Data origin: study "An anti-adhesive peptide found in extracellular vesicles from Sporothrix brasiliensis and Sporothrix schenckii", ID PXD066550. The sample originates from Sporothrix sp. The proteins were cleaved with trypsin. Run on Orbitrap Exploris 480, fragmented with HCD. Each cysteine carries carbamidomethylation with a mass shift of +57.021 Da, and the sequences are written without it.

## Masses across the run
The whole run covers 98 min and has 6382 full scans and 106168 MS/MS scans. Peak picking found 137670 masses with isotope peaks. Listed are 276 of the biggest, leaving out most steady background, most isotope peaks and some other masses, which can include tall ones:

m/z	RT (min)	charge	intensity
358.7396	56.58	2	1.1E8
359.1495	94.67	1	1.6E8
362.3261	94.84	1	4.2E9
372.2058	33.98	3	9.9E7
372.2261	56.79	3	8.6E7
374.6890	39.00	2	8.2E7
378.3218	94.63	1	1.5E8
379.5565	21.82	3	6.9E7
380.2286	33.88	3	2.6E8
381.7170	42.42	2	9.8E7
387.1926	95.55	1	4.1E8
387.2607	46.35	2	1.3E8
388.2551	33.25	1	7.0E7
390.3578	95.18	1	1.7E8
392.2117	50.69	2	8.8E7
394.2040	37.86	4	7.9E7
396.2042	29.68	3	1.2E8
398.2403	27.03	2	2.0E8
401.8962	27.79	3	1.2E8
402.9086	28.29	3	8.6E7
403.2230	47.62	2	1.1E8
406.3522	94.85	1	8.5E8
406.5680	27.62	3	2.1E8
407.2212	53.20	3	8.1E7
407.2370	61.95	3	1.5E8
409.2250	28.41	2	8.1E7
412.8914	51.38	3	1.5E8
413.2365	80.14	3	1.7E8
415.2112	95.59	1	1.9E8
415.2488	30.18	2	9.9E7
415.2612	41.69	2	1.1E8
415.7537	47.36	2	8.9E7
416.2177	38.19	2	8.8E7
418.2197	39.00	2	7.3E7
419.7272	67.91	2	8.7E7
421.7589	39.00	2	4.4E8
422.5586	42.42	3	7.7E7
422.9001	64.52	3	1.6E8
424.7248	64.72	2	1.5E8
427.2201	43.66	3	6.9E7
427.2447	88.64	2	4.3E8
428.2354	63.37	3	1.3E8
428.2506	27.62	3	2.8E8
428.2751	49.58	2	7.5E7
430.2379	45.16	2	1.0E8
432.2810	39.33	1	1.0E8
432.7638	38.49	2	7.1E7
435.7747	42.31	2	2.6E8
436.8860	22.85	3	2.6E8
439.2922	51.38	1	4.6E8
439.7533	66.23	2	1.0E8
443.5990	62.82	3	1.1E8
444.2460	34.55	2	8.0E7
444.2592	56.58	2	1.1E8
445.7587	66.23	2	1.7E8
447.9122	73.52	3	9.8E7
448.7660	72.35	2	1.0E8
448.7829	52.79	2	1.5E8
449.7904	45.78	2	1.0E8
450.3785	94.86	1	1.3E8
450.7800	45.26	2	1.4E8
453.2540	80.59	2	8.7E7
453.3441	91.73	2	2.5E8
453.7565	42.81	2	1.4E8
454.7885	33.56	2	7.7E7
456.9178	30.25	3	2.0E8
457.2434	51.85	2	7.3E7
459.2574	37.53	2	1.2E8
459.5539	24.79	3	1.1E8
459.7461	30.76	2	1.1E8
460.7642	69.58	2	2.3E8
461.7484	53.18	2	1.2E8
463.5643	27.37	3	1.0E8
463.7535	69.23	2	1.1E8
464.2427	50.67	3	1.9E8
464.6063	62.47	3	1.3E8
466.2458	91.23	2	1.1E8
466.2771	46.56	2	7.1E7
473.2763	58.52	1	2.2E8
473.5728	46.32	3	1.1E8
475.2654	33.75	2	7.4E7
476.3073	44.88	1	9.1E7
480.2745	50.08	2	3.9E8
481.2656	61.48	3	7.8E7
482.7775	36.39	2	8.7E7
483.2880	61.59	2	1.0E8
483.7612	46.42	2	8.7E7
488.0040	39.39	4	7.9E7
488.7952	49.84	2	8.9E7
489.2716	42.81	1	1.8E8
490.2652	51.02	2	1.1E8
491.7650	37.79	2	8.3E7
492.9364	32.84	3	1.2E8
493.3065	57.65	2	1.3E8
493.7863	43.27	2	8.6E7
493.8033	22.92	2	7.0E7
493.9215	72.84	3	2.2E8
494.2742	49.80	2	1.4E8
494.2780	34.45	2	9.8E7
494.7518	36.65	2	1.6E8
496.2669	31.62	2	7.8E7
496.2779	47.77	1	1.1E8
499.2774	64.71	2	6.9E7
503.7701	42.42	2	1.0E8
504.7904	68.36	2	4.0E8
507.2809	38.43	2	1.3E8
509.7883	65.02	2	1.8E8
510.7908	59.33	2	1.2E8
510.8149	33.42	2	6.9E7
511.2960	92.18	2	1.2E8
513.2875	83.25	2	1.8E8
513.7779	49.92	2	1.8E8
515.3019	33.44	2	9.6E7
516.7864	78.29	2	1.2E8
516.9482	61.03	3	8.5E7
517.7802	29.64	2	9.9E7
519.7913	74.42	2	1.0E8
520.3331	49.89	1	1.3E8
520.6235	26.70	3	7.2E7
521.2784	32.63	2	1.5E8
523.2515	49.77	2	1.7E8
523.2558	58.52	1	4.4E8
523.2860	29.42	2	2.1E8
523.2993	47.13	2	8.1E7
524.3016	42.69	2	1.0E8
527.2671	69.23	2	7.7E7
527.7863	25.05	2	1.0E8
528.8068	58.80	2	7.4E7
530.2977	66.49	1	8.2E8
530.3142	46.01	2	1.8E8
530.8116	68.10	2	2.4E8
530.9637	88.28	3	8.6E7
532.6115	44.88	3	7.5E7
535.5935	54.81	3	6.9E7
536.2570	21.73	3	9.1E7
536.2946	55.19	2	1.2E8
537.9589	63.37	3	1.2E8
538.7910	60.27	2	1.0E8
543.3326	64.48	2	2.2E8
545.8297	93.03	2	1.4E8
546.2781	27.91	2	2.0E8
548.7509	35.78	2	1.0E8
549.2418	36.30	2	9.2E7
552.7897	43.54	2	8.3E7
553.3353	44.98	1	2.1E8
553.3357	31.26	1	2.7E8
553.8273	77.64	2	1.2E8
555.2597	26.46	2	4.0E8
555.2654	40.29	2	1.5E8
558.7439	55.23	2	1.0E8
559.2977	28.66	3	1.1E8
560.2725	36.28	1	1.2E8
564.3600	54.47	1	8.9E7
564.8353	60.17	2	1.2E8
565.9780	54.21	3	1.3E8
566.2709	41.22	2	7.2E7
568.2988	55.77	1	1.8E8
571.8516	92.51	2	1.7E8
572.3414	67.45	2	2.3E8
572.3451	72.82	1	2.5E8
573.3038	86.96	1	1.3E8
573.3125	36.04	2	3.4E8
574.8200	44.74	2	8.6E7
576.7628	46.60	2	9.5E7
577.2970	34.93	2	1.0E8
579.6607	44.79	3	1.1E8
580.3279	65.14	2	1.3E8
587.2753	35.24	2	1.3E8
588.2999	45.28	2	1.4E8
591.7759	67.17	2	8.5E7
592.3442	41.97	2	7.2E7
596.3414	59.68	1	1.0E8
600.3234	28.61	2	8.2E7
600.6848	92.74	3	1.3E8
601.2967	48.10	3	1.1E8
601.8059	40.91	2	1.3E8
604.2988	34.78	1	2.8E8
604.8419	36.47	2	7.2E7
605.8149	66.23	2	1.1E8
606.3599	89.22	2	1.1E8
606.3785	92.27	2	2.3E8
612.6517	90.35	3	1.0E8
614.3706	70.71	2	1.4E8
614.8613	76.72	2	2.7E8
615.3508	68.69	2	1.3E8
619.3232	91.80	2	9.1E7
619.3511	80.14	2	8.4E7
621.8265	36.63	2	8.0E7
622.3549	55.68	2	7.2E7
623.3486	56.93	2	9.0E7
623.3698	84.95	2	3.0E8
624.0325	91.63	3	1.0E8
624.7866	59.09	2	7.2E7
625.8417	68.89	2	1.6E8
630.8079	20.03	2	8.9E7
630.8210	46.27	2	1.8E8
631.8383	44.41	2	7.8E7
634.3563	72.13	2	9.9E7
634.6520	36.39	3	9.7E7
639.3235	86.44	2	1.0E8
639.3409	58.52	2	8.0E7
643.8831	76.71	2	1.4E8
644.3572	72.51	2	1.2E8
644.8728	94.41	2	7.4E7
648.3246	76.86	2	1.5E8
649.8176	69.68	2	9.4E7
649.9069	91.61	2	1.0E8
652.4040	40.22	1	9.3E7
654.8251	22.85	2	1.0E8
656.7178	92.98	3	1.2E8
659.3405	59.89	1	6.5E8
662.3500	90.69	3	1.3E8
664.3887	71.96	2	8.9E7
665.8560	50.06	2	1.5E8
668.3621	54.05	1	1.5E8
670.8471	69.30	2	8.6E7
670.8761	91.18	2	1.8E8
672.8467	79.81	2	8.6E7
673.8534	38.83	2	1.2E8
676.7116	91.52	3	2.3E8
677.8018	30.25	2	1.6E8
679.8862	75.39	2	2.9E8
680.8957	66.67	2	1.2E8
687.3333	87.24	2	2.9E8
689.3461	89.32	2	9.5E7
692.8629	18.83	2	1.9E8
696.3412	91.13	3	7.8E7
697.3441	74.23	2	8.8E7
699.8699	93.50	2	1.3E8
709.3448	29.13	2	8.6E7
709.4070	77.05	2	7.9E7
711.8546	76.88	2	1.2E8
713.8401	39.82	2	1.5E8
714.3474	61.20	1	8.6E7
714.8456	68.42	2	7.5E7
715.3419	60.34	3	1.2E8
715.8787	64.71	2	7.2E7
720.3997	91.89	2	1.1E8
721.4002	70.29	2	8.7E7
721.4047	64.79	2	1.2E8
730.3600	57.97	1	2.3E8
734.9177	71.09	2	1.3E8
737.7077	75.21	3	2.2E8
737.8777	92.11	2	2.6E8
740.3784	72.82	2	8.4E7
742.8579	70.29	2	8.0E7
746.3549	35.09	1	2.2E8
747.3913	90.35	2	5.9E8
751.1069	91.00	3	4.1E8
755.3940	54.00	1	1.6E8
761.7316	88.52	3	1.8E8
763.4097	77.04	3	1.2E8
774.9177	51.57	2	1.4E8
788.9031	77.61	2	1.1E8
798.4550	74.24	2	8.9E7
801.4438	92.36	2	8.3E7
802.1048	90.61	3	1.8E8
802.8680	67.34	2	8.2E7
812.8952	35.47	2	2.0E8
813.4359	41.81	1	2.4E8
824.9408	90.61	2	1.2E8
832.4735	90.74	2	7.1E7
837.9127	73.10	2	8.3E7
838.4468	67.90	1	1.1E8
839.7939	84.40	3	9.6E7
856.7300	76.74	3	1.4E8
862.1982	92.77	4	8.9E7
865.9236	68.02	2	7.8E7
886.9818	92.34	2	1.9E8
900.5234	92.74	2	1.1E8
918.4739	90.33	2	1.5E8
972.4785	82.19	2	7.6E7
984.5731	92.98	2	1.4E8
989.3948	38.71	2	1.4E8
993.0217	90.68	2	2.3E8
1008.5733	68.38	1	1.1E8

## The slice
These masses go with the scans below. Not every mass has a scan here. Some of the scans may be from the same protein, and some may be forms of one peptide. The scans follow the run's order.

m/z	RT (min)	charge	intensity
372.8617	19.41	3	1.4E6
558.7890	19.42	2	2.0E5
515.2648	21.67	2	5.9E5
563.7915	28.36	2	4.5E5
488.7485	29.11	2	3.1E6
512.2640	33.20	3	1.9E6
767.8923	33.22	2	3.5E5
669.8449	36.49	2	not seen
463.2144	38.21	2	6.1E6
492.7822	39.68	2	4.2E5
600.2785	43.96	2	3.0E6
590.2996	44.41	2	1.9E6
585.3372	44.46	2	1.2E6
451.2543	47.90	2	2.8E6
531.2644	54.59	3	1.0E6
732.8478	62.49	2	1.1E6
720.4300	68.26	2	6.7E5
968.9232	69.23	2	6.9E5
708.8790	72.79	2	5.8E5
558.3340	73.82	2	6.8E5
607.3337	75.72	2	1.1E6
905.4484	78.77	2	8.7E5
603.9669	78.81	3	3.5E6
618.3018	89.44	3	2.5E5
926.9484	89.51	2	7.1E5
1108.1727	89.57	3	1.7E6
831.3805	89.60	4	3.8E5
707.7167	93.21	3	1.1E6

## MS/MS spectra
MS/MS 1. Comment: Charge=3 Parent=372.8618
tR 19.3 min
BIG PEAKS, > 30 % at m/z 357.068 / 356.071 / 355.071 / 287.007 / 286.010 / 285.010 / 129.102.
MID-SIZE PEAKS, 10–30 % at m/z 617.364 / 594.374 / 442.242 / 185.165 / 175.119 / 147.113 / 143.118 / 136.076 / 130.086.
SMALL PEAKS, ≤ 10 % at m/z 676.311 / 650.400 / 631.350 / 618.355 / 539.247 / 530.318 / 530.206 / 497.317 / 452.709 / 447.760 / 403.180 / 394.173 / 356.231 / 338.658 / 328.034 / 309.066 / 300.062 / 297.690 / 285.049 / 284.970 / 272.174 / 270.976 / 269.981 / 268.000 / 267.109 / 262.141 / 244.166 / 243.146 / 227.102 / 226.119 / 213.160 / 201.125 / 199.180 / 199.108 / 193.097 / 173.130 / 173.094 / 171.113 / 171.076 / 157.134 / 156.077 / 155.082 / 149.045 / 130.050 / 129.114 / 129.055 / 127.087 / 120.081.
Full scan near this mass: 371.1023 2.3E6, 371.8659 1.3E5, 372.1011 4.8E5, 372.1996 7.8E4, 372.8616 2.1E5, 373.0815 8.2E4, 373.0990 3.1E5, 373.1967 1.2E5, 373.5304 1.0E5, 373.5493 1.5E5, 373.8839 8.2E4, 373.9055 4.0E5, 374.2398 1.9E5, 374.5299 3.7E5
Match: VIVEHGGYDK (prob. 90%)
Matched peaks:
m/z 147.113: y1 +K
m/z 262.141: y2 +D
m/z 539.247: y5 +GGY
m/z 676.311: y6 +H
m/z 338.658: y6²⁺
m/z 403.180: y7²⁺ +E
m/z 452.709: y8²⁺ +V
m/z 213.160: b2 +VI
m/z 129.102: y1-H2O
m/z 130.086: y1-NH3
m/z 394.173: y7-H2O²⁺
m/z 185.165: a2
m/z 136.076: imm. Y

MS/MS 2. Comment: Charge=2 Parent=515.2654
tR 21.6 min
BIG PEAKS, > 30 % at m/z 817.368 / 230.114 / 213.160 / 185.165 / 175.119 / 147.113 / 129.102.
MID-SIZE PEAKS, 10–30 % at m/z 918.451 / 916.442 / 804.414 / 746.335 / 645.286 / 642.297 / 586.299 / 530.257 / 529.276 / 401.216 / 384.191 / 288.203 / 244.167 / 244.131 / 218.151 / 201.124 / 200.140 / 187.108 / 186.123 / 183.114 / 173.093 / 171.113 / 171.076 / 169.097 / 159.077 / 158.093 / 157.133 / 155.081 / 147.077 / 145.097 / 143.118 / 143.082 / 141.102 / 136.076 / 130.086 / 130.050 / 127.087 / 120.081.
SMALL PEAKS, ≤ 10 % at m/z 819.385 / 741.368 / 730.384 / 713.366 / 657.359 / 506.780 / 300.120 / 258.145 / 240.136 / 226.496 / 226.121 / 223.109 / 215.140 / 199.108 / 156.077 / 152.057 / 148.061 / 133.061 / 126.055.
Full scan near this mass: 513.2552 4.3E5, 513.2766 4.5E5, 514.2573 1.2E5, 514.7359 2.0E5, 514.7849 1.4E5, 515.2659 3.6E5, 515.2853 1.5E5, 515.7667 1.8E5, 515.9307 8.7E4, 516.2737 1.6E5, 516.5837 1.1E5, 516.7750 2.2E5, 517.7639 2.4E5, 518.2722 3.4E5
Match: LVATDEPER (prob. 99%)
Matched peaks:
m/z 175.119: y1 +R
m/z 401.216: y3 +PE
m/z 530.257: y4 +E
m/z 645.286: y5 +D
m/z 746.335: y6 +T
m/z 817.368: y7 +A
m/z 916.442: y8 +V
m/z 213.160: b2 +LV
m/z 158.093: y1-NH3
m/z 384.191: y3-NH3
m/z 185.165: a2

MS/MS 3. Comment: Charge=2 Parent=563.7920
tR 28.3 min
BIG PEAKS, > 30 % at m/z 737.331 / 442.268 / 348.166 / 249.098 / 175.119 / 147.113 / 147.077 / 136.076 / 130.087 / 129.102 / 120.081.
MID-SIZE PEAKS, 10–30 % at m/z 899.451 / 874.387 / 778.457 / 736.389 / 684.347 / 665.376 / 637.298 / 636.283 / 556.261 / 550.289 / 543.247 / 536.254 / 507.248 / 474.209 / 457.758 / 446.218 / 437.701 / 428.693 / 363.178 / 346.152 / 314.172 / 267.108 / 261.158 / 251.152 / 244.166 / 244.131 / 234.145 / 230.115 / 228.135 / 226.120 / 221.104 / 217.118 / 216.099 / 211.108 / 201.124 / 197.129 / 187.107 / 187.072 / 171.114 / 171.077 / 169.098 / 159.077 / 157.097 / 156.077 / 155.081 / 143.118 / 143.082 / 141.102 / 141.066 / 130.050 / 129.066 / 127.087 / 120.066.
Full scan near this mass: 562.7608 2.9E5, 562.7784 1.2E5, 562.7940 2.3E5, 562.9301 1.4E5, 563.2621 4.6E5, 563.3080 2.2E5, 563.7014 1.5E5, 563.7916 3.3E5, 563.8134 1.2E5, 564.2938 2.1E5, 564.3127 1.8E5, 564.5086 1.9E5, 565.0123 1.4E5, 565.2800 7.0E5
Match: INYSVSTTNK (prob. 99%)
Matched peaks:
m/z 147.113: y1 +K
m/z 261.158: y2 +N
m/z 550.289: y5 +STT
m/z 736.389: y7 +SV
m/z 899.451: y8 +Y
m/z 507.248: y9²⁺ +N
m/z 228.135: b2 +IN
m/z 129.102: y1-H2O
m/z 130.087: y1-NH3
m/z 244.131: y2-NH3
m/z 446.218: y4-NH3
m/z 211.108: b2-NH3
m/z 136.076: imm. Y

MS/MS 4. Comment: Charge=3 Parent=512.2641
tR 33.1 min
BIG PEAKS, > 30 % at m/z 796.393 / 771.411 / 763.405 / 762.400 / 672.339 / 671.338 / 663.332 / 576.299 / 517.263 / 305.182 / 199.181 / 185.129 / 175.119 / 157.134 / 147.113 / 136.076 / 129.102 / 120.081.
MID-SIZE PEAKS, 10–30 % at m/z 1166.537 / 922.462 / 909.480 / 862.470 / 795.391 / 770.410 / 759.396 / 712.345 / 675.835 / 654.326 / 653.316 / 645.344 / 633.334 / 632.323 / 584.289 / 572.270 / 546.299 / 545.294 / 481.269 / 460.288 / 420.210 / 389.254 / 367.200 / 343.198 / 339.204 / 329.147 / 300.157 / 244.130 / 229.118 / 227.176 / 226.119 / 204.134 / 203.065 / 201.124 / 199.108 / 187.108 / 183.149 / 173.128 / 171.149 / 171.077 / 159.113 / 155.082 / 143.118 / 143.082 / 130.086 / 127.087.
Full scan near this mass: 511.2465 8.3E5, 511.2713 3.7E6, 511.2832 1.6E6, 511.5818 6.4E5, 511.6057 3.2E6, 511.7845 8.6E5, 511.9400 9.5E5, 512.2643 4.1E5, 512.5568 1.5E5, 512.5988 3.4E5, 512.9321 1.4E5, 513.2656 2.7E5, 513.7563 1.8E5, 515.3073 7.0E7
Match: IAAIDEYNKPGSEK (prob. 99%)
Matched peaks:
m/z 147.113: y1 +K
m/z 420.210: y4 +GSE
m/z 517.263: y5 +P
m/z 759.396: y7 +NK
m/z 922.462: y8 +Y
m/z 1166.537: y10 +DE
m/z 675.835: y12²⁺ +AI
m/z 185.129: b2 +IA
m/z 129.102: y1-H2O
m/z 130.086: y1-NH3
m/z 157.134: a2
m/z 300.157: int. AID
m/z 136.076: imm. Y

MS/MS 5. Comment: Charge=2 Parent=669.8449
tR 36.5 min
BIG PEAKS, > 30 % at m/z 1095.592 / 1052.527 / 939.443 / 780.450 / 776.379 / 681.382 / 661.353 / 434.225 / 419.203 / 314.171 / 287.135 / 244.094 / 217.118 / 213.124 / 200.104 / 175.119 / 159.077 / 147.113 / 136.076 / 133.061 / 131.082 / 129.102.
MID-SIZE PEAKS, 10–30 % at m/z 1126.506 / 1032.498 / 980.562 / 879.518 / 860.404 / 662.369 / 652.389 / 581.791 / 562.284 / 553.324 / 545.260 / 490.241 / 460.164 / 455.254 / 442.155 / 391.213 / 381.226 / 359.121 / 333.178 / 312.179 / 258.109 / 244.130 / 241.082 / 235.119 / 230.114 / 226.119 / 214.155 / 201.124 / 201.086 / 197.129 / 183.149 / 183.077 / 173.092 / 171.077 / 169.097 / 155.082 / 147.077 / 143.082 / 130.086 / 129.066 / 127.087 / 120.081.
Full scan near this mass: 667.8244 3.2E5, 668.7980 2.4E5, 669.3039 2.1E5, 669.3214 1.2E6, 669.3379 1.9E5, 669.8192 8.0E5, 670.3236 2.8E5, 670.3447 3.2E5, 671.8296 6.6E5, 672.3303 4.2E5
Match: DQDTVVQQLHR (prob. 99%)
Matched peaks:
m/z 175.119: y1 +R
m/z 312.179: y2 +H
m/z 553.324: y4 +QL
m/z 681.382: y5 +Q
m/z 780.450: y6 +V
m/z 879.518: y7 +V
m/z 980.562: y8 +T
m/z 1095.592: y9 +D
m/z 244.094: b2 +DQ
m/z 359.121: b3 +D
m/z 460.164: b4 +T
m/z 442.155: b4-H2O

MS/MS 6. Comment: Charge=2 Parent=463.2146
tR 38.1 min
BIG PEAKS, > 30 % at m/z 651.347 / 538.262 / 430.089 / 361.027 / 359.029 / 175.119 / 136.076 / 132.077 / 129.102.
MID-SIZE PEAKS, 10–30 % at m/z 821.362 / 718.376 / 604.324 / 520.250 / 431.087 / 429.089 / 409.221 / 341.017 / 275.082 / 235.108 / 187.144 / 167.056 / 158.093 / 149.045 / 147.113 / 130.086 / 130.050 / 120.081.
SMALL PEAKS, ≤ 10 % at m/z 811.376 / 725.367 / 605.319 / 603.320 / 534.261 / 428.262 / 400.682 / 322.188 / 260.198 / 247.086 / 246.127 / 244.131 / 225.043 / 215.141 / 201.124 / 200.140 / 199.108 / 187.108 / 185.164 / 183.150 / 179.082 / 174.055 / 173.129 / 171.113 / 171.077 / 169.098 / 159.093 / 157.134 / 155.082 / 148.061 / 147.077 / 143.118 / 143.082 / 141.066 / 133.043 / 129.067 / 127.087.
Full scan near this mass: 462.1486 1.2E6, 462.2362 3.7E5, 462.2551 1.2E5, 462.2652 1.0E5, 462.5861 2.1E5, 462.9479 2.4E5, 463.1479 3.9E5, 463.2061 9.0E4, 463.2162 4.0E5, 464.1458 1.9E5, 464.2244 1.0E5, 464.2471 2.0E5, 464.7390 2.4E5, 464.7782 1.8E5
Match: NCLESFR (prob. 99%)
Matched peaks:
m/z 175.119: y1 +R
m/z 322.188: y2 +F
m/z 409.221: y3 +S
m/z 538.262: y4 +E
m/z 651.347: y5 +L
m/z 811.376: y6 +C
m/z 275.082: b2 +NC
m/z 158.093: y1-NH3
m/z 520.250: y4-H2O
m/z 247.086: a2
m/z 120.081: imm. F
m/z 133.043: imm. C(cam)

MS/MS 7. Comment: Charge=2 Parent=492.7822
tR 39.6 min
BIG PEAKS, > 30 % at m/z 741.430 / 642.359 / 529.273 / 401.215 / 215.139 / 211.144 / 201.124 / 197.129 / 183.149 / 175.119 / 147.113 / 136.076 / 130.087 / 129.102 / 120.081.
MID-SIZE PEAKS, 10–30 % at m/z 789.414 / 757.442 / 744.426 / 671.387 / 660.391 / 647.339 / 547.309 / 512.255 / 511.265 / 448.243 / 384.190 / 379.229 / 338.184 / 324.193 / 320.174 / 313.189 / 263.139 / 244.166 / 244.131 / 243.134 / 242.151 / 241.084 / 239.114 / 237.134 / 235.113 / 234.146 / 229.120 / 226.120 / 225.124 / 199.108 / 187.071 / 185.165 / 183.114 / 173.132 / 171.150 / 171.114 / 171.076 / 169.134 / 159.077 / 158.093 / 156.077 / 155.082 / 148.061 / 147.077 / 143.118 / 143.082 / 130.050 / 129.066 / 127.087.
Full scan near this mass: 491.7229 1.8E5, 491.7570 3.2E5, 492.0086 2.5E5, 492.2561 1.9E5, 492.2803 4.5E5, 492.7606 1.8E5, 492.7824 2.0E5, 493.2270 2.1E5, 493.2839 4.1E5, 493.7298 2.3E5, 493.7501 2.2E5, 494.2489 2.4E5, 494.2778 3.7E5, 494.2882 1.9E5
Match: ELVLQPER selected as M+1 (prob. 99%)
Matched peaks:
m/z 175.119: y1 +R
m/z 401.215: y3 +PE
m/z 529.273: y4 +Q
m/z 642.359: y5 +L
m/z 741.430: y6 +V
m/z 243.134: b2 +EL
m/z 158.093: y1-NH3
m/z 384.190: y3-NH3
m/z 511.265: y4-H2O
m/z 225.124: b2-H2O
m/z 324.193: b3-H2O
m/z 215.139: a2

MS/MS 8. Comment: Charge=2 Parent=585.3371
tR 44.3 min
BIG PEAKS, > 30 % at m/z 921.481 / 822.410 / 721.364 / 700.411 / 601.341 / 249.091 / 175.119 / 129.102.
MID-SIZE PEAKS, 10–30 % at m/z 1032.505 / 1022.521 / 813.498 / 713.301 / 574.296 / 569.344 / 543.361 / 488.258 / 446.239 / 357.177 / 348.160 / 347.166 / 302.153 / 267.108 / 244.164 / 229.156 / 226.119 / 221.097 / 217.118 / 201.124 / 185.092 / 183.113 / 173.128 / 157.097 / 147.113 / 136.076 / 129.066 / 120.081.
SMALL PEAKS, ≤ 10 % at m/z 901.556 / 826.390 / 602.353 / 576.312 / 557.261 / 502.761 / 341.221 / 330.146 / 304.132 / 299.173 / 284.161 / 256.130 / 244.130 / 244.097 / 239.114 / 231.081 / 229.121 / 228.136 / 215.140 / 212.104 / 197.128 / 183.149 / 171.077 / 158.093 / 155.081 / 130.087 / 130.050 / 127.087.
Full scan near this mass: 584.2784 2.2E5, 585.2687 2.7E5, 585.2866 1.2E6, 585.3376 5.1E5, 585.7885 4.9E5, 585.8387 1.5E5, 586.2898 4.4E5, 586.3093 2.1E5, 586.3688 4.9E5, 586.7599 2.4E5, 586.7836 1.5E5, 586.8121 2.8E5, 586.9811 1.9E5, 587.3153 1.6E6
Match: LDQLVIQQGR (prob. 99%)
Matched peaks:
m/z 175.119: y1 +R
m/z 488.258: y4 +QQG
m/z 601.341: y5 +I
m/z 700.411: y6 +V
m/z 813.498: y7 +L
m/z 229.121: b2 +LD
m/z 357.177: b3 +Q
m/z 158.093: y1-NH3
m/z 201.124: a2

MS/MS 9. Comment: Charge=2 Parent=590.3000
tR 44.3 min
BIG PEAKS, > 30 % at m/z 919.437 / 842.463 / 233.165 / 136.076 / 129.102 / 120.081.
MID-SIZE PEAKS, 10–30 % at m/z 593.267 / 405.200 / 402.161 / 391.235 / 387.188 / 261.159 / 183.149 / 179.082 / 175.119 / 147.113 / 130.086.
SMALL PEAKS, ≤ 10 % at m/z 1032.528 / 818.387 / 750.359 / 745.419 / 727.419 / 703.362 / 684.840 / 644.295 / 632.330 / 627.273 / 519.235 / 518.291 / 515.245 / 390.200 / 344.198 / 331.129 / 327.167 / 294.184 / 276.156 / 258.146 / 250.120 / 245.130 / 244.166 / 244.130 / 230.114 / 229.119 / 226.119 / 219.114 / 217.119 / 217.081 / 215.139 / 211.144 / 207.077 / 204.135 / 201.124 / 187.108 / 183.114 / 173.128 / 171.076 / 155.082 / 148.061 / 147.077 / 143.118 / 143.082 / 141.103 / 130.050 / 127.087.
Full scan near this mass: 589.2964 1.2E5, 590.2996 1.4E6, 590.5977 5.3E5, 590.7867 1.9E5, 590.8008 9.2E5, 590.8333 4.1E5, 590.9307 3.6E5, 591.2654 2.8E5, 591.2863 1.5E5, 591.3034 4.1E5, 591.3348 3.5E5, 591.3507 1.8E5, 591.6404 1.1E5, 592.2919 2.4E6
Match: FITDNAIEEK (prob. 99%)
Matched peaks:
m/z 147.113: y1 +K
m/z 276.156: y2 +E
m/z 405.200: y3 +E
m/z 518.291: y4 +I
m/z 703.362: y6 +NA
m/z 818.387: y7 +D
m/z 919.437: y8 +T
m/z 1032.528: y9 +I
m/z 261.159: b2 +FI
m/z 129.102: y1-H2O
m/z 130.086: y1-NH3
m/z 258.146: y2-H2O
m/z 387.188: y3-H2O
m/z 344.198: b3-H2O
m/z 644.295: b6-H2O
m/z 233.165: a2
m/z 215.139: int. IT
m/z 217.081: int. TD
m/z 402.161: int. TDNA
m/z 120.081: imm. F

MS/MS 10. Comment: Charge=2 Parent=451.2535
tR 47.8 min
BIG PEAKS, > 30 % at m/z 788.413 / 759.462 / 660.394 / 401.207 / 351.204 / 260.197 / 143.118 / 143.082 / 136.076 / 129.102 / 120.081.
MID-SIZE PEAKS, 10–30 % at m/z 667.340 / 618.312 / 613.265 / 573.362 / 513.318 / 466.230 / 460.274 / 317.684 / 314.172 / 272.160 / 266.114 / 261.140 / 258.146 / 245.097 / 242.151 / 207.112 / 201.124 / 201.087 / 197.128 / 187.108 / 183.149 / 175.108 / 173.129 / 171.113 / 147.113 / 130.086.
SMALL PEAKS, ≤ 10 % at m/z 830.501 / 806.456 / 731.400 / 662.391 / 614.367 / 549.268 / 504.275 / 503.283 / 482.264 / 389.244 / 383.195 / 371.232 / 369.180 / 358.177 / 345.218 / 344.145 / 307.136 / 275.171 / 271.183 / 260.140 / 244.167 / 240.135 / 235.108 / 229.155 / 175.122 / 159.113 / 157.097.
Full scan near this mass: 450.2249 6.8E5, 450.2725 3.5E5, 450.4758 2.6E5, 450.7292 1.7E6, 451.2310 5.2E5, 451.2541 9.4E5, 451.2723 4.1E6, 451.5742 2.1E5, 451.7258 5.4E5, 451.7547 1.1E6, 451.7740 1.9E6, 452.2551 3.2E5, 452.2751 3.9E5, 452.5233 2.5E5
Match: LGIDDLQK (prob. 99%)
Matched peaks:
m/z 147.113: y1 +K
m/z 275.171: y2 +Q
m/z 503.283: y4 +DL
m/z 618.312: y5 +D
m/z 731.400: y6 +I
m/z 788.413: y7 +G
m/z 171.113: b2 +LG
m/z 129.102: y1-H2O
m/z 130.086: y1-NH3
m/z 258.146: y2-NH3
m/z 371.232: y3-NH3
m/z 143.118: a2

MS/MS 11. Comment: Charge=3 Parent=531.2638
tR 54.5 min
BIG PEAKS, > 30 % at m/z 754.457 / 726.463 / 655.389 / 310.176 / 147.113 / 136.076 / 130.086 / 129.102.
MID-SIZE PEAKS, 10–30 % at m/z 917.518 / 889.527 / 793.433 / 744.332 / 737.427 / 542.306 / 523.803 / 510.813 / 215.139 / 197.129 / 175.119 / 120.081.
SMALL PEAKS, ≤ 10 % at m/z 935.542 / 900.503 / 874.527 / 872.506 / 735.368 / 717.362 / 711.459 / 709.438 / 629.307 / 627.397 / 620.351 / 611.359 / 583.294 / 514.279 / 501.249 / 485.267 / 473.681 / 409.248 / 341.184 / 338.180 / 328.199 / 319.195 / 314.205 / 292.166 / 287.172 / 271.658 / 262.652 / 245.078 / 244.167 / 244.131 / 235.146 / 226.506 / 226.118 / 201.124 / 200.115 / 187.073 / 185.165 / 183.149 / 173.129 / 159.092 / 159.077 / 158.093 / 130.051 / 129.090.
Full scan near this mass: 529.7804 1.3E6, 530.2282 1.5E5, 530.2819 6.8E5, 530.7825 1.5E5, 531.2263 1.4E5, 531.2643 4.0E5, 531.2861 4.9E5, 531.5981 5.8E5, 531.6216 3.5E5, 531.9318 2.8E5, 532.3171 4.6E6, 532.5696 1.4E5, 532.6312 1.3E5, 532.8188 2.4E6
Match: KEQVYSIDQYYR (prob. 95%)
Matched peaks:
m/z 175.119: y1 +R
m/z 338.180: y2 +Y
m/z 501.249: y3 +Y
m/z 629.307: y4 +Q
m/z 744.332: y5 +D
m/z 485.267: b4
m/z 735.368: b6 +YS
m/z 158.093: y1-NH3
m/z 717.362: b6-H2O
m/z 136.076: imm. Y

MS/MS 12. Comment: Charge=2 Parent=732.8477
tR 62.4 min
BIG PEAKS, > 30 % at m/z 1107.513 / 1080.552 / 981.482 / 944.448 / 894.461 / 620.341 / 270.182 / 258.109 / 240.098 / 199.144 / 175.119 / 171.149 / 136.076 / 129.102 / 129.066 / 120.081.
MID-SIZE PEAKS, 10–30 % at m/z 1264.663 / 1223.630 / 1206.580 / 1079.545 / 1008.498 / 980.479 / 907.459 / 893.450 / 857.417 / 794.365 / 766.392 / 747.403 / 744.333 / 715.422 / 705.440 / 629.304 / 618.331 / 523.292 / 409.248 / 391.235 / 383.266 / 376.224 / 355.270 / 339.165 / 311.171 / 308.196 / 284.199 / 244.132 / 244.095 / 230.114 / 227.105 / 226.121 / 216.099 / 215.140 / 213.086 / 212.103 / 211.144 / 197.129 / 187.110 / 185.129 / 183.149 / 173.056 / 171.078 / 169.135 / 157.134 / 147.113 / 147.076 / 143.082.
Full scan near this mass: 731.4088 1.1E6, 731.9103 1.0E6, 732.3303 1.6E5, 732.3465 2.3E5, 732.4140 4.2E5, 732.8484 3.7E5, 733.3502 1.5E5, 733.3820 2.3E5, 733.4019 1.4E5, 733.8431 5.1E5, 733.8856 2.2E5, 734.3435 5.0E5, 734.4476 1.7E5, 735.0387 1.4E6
Match: EQVYSIDQYYR selected as M+1 (prob. 99%)
Matched peaks:
m/z 175.119: y1 +R
m/z 629.304: y4 +QYY
m/z 744.333: y5 +D
m/z 857.417: y6 +I
m/z 944.448: y7 +S
m/z 1107.513: y8 +Y
m/z 1206.580: y9 +V
m/z 258.109: b2 +EQ
m/z 240.098: b2-H2O
m/z 339.165: b3-H2O
m/z 230.114: a2
m/z 136.076: imm. Y

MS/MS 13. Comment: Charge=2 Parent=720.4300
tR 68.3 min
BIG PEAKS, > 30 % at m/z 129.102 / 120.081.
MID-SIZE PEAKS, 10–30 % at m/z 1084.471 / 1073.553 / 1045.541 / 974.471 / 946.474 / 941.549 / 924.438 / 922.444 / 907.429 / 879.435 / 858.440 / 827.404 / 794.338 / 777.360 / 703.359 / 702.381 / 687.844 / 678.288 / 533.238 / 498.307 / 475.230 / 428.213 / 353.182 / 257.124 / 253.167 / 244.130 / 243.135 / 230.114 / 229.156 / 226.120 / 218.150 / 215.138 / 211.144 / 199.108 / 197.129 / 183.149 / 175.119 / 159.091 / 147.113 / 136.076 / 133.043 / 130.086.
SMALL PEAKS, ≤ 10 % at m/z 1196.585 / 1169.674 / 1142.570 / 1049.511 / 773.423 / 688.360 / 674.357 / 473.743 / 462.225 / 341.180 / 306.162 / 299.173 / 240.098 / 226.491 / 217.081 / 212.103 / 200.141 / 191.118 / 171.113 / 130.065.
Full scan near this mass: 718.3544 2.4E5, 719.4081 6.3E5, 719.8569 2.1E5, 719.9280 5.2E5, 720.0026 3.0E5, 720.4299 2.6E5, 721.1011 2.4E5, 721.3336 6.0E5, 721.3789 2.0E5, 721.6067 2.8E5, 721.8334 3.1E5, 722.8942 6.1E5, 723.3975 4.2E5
Match: LRLDQLVIQQGR selected as M+1 (prob. 45%)
Matched peaks:
m/z 175.119: y1 +R
m/z 941.549: y8
m/z 1169.674: y10 +LD
m/z 498.307: b4
m/z 253.167: b2-NH3

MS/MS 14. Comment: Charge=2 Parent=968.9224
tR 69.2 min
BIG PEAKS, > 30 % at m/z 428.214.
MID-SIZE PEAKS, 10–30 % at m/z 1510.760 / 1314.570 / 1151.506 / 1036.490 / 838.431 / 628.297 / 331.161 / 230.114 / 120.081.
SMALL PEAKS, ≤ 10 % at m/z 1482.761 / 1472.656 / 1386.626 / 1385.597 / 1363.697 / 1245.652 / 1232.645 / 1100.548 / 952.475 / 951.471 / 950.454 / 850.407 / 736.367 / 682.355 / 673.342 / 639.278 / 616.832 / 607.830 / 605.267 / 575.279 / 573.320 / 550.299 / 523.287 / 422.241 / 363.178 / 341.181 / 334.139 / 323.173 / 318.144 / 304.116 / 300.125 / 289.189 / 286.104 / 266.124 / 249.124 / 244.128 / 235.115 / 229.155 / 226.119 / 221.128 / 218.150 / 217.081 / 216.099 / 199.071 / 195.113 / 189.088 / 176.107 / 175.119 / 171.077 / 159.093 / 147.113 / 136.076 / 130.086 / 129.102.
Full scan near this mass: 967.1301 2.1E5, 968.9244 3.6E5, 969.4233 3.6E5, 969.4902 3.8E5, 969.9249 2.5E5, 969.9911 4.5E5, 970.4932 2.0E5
Match: FTSESAYDWNGENFAAK (prob. 99%)
Matched peaks:
m/z 147.113: y1 +K
m/z 218.150: y2 +A
m/z 289.189: y3 +A
m/z 550.299: y5 +NF
m/z 736.367: y7 +GE
m/z 850.407: y8 +N
m/z 1036.490: y9 +W
m/z 1151.506: y10 +D
m/z 1314.570: y11 +Y
m/z 1385.597: y12 +A
m/z 1472.656: y13 +S
m/z 249.124: b2 +FT
m/z 129.102: y1-H2O
m/z 130.086: y1-NH3
m/z 318.144: b3-H2O
m/z 605.267: b6-H2O
m/z 221.128: a2
m/z 286.104: int. SES-H2O
m/z 304.116: int. SES
m/z 120.081: imm. F
m/z 136.076: imm. Y
m/z 159.093: imm. W

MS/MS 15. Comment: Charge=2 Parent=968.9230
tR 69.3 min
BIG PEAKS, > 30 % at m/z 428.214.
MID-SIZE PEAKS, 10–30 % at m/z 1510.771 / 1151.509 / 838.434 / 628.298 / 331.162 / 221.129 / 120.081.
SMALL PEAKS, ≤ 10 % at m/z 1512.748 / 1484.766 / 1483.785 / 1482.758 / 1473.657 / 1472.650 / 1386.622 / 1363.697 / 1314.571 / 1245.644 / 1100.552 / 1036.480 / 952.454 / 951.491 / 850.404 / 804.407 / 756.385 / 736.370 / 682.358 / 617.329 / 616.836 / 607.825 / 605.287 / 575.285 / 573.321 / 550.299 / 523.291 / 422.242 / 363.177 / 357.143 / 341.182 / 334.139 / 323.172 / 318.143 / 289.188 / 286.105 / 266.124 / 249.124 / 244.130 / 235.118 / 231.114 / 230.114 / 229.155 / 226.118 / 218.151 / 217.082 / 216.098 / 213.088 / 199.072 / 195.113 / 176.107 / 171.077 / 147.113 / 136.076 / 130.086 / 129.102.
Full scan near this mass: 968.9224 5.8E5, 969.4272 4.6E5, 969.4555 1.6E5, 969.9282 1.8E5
Same precursor as scan 14 and at about the same time. Recurring here: scan 14's y3, y5, y7, y8, y9, y10, y11 and y13.
Match: FTSESAYDWNGENFAAK (prob. 99%)
Matched peaks:
m/z 147.113: y1 +K
m/z 218.151: y2 +A
m/z 289.188: y3 +A
m/z 550.299: y5 +NF
m/z 736.370: y7 +GE
m/z 850.404: y8 +N
m/z 1036.480: y9 +W
m/z 1151.509: y10 +D
m/z 1314.571: y11 +Y
m/z 1472.650: y13 +SA
m/z 249.124: b2 +FT
m/z 129.102: y1-H2O
m/z 130.086: y1-NH3
m/z 231.114: b2-H2O
m/z 318.143: b3-H2O
m/z 221.129: a2
m/z 120.081: imm. F
m/z 136.076: imm. Y
m/z 1473.657: y13 isotope

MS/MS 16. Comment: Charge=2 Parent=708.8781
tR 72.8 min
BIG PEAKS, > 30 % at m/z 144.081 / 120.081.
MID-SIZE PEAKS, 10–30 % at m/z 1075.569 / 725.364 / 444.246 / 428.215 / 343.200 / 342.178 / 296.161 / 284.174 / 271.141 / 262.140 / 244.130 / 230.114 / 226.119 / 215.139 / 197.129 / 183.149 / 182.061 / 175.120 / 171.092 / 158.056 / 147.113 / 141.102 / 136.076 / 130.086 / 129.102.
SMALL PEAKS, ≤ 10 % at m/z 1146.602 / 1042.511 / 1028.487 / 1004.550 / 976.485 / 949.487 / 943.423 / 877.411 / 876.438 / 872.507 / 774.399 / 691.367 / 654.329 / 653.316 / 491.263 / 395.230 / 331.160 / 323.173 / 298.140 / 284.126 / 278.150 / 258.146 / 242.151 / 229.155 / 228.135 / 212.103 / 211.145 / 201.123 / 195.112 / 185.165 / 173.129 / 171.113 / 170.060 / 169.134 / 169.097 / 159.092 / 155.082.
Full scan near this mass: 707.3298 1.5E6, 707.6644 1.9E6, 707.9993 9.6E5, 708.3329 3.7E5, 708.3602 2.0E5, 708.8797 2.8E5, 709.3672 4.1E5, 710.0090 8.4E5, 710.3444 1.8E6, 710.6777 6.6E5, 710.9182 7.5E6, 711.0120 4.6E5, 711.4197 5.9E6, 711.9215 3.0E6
Match: (+43.01)-NLAAYEITTIHK (prob. 90%)
Matched peaks:
m/z 147.113: y1 +K
m/z 284.174: y2 +H
m/z 1004.550: y8
m/z 1075.569: y9 +A
m/z 1146.602: y10 +A
m/z 158.056: b1 +(+43.01)-N
m/z 271.141: b2 +L
m/z 342.178: b3 +A
m/z 129.102: y1-H2O
m/z 130.086: y1-NH3
m/z 136.076: imm. Y

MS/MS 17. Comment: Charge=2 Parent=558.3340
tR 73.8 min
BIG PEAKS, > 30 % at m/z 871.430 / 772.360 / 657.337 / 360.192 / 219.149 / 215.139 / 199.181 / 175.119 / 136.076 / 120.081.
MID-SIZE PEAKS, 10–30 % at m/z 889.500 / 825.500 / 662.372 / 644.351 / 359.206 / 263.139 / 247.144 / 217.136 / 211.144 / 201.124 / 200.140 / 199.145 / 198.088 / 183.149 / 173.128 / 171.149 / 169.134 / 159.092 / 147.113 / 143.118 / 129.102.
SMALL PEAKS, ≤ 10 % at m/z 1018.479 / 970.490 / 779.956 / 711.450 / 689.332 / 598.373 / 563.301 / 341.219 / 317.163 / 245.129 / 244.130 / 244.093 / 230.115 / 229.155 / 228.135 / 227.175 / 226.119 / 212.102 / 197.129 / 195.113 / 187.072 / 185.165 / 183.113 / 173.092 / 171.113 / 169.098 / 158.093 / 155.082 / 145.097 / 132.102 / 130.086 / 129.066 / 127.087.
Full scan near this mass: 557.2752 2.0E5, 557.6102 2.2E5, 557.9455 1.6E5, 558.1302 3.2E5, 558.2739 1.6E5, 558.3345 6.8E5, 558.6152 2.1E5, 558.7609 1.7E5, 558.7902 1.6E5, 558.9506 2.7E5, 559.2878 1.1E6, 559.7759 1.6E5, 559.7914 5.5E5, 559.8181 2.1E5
Match: LLNIVM(+15.99)QLR (prob. 90%)
Matched peaks:
m/z 175.119: y1 +R
m/z 563.301: y4 +M(+15.99)QL
m/z 662.372: y5 +V
m/z 889.500: y7 +NI
m/z 227.175: b2 +LL
m/z 341.219: b3 +N
m/z 158.093: y1-NH3
m/z 598.373: y5-CH4SO
m/z 711.450: y6-CH4SO
m/z 825.500: y7-CH4SO
m/z 199.181: a2

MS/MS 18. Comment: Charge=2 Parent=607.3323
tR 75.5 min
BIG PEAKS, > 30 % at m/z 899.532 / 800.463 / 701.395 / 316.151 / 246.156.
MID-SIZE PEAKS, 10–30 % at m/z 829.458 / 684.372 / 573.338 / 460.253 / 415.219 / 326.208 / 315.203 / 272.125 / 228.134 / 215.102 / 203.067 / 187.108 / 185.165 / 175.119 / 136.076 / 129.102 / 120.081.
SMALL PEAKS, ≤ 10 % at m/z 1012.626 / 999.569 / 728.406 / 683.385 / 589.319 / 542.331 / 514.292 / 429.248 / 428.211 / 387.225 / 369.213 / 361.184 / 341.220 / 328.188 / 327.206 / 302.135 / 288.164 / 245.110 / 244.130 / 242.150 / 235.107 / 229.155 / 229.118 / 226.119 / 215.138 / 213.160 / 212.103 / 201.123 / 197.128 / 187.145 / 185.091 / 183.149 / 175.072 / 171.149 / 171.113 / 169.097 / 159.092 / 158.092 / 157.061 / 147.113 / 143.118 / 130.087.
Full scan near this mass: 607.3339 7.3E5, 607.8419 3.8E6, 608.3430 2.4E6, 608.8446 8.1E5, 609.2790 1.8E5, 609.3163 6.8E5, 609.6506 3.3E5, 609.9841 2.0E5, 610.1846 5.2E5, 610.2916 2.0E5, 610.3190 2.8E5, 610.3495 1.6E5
Match: DVGLTWINPAK (prob. 99%)
Matched peaks:
m/z 147.113: y1 +K
m/z 315.203: y3 +PA
m/z 429.248: y4 +N
m/z 542.331: y5 +I
m/z 728.406: y6 +W
m/z 829.458: y7 +T
m/z 999.569: y9 +GL
m/z 215.102: b2 +DV
m/z 272.125: b3 +G
m/z 129.102: y1-H2O
m/z 130.087: y1-NH3
m/z 201.123: y2-NH3
m/z 187.108: a2
m/z 244.130: a3
m/z 159.092: imm. W

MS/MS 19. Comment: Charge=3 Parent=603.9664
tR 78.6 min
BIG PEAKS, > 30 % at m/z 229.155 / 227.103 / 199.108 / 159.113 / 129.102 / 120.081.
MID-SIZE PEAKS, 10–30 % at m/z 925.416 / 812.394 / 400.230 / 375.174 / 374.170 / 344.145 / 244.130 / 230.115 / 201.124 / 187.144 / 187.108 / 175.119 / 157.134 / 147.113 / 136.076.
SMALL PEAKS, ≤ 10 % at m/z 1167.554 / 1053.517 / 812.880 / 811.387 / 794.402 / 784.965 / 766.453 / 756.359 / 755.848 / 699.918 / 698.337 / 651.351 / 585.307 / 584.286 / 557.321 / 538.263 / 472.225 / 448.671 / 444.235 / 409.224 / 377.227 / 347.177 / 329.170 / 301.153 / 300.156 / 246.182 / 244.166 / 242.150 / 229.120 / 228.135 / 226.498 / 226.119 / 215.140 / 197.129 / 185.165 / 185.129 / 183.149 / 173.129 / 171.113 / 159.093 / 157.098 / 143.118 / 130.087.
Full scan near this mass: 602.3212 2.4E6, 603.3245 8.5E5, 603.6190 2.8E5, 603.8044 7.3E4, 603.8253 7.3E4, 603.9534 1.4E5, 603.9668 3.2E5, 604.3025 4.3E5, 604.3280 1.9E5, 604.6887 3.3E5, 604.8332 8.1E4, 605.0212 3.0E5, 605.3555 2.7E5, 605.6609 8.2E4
Against scan 6, this peptide measures about 884.46 Da heavier. Shared peaks include scan 6's y1, y3, y4, y5 and y6.
Match: SVLDDINKNCLESFR (prob. 99%)
Matched peaks:
m/z 175.119: y1 +R
m/z 409.224: y3 +SF
m/z 538.263: y4 +E
m/z 651.351: y5 +L
m/z 811.387: y6 +C
m/z 925.416: y7 +N
m/z 1053.517: y8 +K
m/z 1167.554: y9 +N
m/z 584.286: y9²⁺
m/z 698.337: y11²⁺ +DI
m/z 755.848: y12²⁺ +D
m/z 812.394: y13²⁺ +L
m/z 187.108: b2 +SV
m/z 159.113: a2
m/z 344.145: int. LDD
m/z 120.081: imm. F

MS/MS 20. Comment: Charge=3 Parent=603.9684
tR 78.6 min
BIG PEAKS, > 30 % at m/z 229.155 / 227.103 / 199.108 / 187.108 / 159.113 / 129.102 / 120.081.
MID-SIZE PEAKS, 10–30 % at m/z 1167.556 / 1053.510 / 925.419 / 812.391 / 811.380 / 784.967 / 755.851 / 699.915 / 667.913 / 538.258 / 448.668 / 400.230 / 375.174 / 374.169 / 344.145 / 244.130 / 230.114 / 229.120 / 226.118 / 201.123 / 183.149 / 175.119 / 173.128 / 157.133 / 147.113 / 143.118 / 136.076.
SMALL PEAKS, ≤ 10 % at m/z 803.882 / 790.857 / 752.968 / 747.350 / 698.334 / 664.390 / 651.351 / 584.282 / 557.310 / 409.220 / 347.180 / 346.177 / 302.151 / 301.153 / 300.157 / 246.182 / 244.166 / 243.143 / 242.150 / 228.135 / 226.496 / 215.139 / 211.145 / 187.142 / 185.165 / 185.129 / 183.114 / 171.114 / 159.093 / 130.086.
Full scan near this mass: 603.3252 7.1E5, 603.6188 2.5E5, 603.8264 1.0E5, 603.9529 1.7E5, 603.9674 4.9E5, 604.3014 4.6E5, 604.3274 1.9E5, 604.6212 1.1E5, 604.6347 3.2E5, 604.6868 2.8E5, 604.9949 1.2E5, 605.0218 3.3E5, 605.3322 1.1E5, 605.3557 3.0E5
The same precursor as scan 19 and at about the same time. The peaks in common include scan 19's y6, y7, y8, y9, y9²⁺, y11²⁺, y12²⁺ and y13²⁺.
Match: SVLDDINKNCLESFR (prob. 99%)
Matched peaks:
m/z 175.119: y1 +R
m/z 409.220: y3 +SF
m/z 538.258: y4 +E
m/z 651.351: y5 +L
m/z 811.380: y6 +C
m/z 925.419: y7 +N
m/z 1053.510: y8 +K
m/z 1167.556: y9 +N
m/z 584.282: y9²⁺
m/z 698.334: y11²⁺ +DI
m/z 755.851: y12²⁺ +D
m/z 812.391: y13²⁺ +L
m/z 187.108: b2 +SV
m/z 747.350: y12-NH3²⁺
m/z 803.882: y13-NH3²⁺
m/z 159.113: a2
m/z 344.145: int. LDD
m/z 120.081: imm. F

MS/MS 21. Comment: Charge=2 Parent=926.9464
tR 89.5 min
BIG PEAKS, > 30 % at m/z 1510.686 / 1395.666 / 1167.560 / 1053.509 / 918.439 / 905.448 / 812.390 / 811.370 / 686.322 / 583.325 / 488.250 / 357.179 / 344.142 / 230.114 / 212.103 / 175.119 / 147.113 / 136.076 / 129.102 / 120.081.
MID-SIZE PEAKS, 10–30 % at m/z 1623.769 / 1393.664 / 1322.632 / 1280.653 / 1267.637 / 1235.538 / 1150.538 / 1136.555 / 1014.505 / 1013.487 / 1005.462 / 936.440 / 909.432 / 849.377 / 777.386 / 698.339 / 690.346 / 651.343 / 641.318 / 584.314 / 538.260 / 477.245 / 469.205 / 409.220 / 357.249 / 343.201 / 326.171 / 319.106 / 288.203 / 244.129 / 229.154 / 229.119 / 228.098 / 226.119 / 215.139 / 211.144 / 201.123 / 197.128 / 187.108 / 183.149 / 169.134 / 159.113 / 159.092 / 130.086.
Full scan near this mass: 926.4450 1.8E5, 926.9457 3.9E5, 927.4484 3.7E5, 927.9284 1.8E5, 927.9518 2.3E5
Compared with scan 20, this peptide measures about 42.99 Da heavier. Recurring here: scan 20's y3, y4, y5, y6, y8, y9, y11²⁺ and y13²⁺.
Match: (+43.01)-SVLDDINKNCLESFR (prob. 85%)
Matched peaks:
m/z 175.119: y1 +R
m/z 409.220: y3 +SF
m/z 538.260: y4 +E
m/z 651.343: y5 +L
m/z 811.370: y6 +C
m/z 1053.509: y8 +KN
m/z 1167.560: y9 +N
m/z 1280.653: y10 +I
m/z 1395.666: y11 +D
m/z 698.339: y11²⁺
m/z 1510.686: y12 +D
m/z 1623.769: y13 +L
m/z 812.390: y13²⁺
m/z 230.114: b2 +(+43.01)-SV
m/z 343.201: b3 +L
m/z 686.322: b6 +DDI
m/z 1150.538: y9-NH3
m/z 212.103: b2-H2O
m/z 918.439: precursor-NH3²⁺
m/z 201.123: int. LD-CO
m/z 229.119: int. LD
m/z 344.142: int. LDD
m/z 120.081: imm. F

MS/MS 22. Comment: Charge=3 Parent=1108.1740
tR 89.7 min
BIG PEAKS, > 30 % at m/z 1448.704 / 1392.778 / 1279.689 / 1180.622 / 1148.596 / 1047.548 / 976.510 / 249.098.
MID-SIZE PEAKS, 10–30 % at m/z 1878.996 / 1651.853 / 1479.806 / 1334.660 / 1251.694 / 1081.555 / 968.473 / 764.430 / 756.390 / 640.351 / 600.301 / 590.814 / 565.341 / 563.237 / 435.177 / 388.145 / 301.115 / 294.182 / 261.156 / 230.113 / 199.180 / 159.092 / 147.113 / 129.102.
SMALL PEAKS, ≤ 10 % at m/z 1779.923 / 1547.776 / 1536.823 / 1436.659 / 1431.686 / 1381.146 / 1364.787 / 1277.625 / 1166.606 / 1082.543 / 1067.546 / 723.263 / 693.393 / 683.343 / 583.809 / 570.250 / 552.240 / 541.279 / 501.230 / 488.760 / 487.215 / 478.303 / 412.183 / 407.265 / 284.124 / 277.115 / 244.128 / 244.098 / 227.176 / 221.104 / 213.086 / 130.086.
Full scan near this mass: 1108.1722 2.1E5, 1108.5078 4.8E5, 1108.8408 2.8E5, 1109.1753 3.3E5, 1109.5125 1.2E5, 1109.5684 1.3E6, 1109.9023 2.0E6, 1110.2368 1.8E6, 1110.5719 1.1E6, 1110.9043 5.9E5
Match: (-17.03)-QHWQCLENNNQQLWQCRPEEWTLNK (prob. 90%)
Matched peaks:
m/z 147.113: y1 +K
m/z 261.156: y2 +N
m/z 249.098: b2 +(-17.03)-QH
m/z 435.177: b3 +W
m/z 563.237: b4 +Q
m/z 723.263: b5 +C
m/z 129.102: y1-H2O
m/z 130.086: y1-NH3
m/z 244.128: y2-NH3
m/z 221.104: a2
m/z 159.092: imm. W

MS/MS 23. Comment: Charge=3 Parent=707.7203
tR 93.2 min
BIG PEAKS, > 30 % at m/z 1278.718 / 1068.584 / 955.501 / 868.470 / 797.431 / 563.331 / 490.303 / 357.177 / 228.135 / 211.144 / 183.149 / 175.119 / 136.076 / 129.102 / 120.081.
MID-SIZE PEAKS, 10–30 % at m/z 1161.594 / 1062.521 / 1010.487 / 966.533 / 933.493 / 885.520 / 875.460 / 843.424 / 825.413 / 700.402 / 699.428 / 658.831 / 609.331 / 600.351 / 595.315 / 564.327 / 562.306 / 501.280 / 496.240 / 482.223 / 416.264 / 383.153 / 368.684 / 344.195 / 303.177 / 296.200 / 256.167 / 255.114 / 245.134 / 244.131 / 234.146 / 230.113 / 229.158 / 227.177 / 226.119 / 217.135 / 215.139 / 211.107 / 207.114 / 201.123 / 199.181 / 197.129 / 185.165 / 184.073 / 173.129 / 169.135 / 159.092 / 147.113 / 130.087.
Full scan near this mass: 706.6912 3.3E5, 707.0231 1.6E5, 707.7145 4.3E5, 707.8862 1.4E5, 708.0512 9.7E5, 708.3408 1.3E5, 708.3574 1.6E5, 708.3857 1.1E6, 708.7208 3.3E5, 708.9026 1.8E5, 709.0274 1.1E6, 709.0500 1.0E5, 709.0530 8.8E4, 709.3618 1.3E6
Match: VQEIGASSAPLLSASFFIGAR (prob. 99%)
Matched peaks:
m/z 175.119: y1 +R
m/z 303.177: y3 +GA
m/z 416.264: y4 +I
m/z 563.331: y5 +F
m/z 797.431: y7 +SF
m/z 868.470: y8 +A
m/z 955.501: y9 +S
m/z 1068.584: y10 +L
m/z 1278.718: y12 +PL
m/z 228.135: b2 +VQ
m/z 357.177: b3 +E
m/z 843.424: b9
m/z 211.107: b2-NH3
m/z 825.413: b9-H2O
m/z 173.129: int. LS-CO
m/z 183.149: int. PL-CO
m/z 199.181: int. LL-CO
m/z 201.123: int. LS
m/z 211.144: int. PL
m/z 227.177: int. LL
m/z 120.081: imm. F

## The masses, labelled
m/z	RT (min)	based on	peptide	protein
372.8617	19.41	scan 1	VIVEHGGYDK	Uncharacterized protein (A0ABP0APK6)
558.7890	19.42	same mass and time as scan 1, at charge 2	VIVEHGGYDK	Uncharacterized protein (A0ABP0APK6)
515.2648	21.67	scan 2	LVATDEPER	Uncharacterized protein (A0ABP0APK6)
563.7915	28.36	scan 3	INYSVSTTNK	a variant or close relative of ISW2
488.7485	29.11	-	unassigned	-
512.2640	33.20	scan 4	IAAIDEYNKPGSEK	ISW2
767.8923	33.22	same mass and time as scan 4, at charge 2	IAAIDEYNKPGSEK	ISW2
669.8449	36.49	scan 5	DQDTVVQQLHR	ISW2
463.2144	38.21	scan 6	NCLESFR	NdufA8
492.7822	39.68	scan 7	ELVLQPER selected as M+1	a variant or close relative of Uncharacterized protein (A0ABP0APK6)
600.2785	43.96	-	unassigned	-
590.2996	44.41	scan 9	FITDNAIEEK	ISW2
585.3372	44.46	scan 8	LDQLVIQQGR	ISW2
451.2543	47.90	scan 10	LGIDDLQK	ISW2
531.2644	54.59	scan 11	KEQVYSIDQYYR	ISW2
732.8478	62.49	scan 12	EQVYSIDQYYR selected as M+1	ISW2
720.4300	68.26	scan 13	LRLDQLVIQQGR selected as M+1 (only a guess)	ISW2, if the peptide is right
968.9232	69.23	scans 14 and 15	FTSESAYDWNGENFAAK	ISW2
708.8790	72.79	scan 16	(+43.01)-NLAAYEITTIHK	Uncharacterized protein (A0ABP0APK6)
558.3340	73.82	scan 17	LLNIVM(+15.99)QLR	ISW2
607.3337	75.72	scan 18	DVGLTWINPAK	ISW2
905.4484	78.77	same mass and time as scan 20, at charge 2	SVLDDINKNCLESFR	NdufA8
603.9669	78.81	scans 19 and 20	SVLDDINKNCLESFR	NdufA8
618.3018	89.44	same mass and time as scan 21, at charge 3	(+43.01)-SVLDDINKNCLESFR	NdufA8
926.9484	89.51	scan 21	(+43.01)-SVLDDINKNCLESFR	NdufA8
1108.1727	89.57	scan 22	(-17.03)-QHWQCLENNNQQLWQCRPEEWTLNK	NdufA8
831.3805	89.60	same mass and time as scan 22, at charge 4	(-17.03)-QHWQCLENNNQQLWQCRPEEWTLNK	NdufA8
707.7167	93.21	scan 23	VQEIGASSAPLLSASFFIGAR	NdufA8

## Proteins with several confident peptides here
- Scans 1, 2, 7 and 16: 4 peptides of Uncharacterized protein (SEUCBS140593_000391, A0ABP0APK6, Sporothrix eucalyptigena) or of its close relatives.
- Scans 3, 4, 5, 8, 9, 10, 11, 12, 14, 15, 17 and 18: 11 peptides of Chromatin remodeling complex Adenosinetriphosphatase (ISW2, A0ABP0DW89, Sporothrix epigloea) or of its close relatives. Scan 13 may belong here too.
- Scans 6, 19, 20, 21, 22 and 23: 4 peptides of NADH-ubiquinone oxidoreductase (NdufA8, A0ABP0DY93, Sporothrix epigloea). These scans cover residues 26-46 and 82-121 of its 176 residues.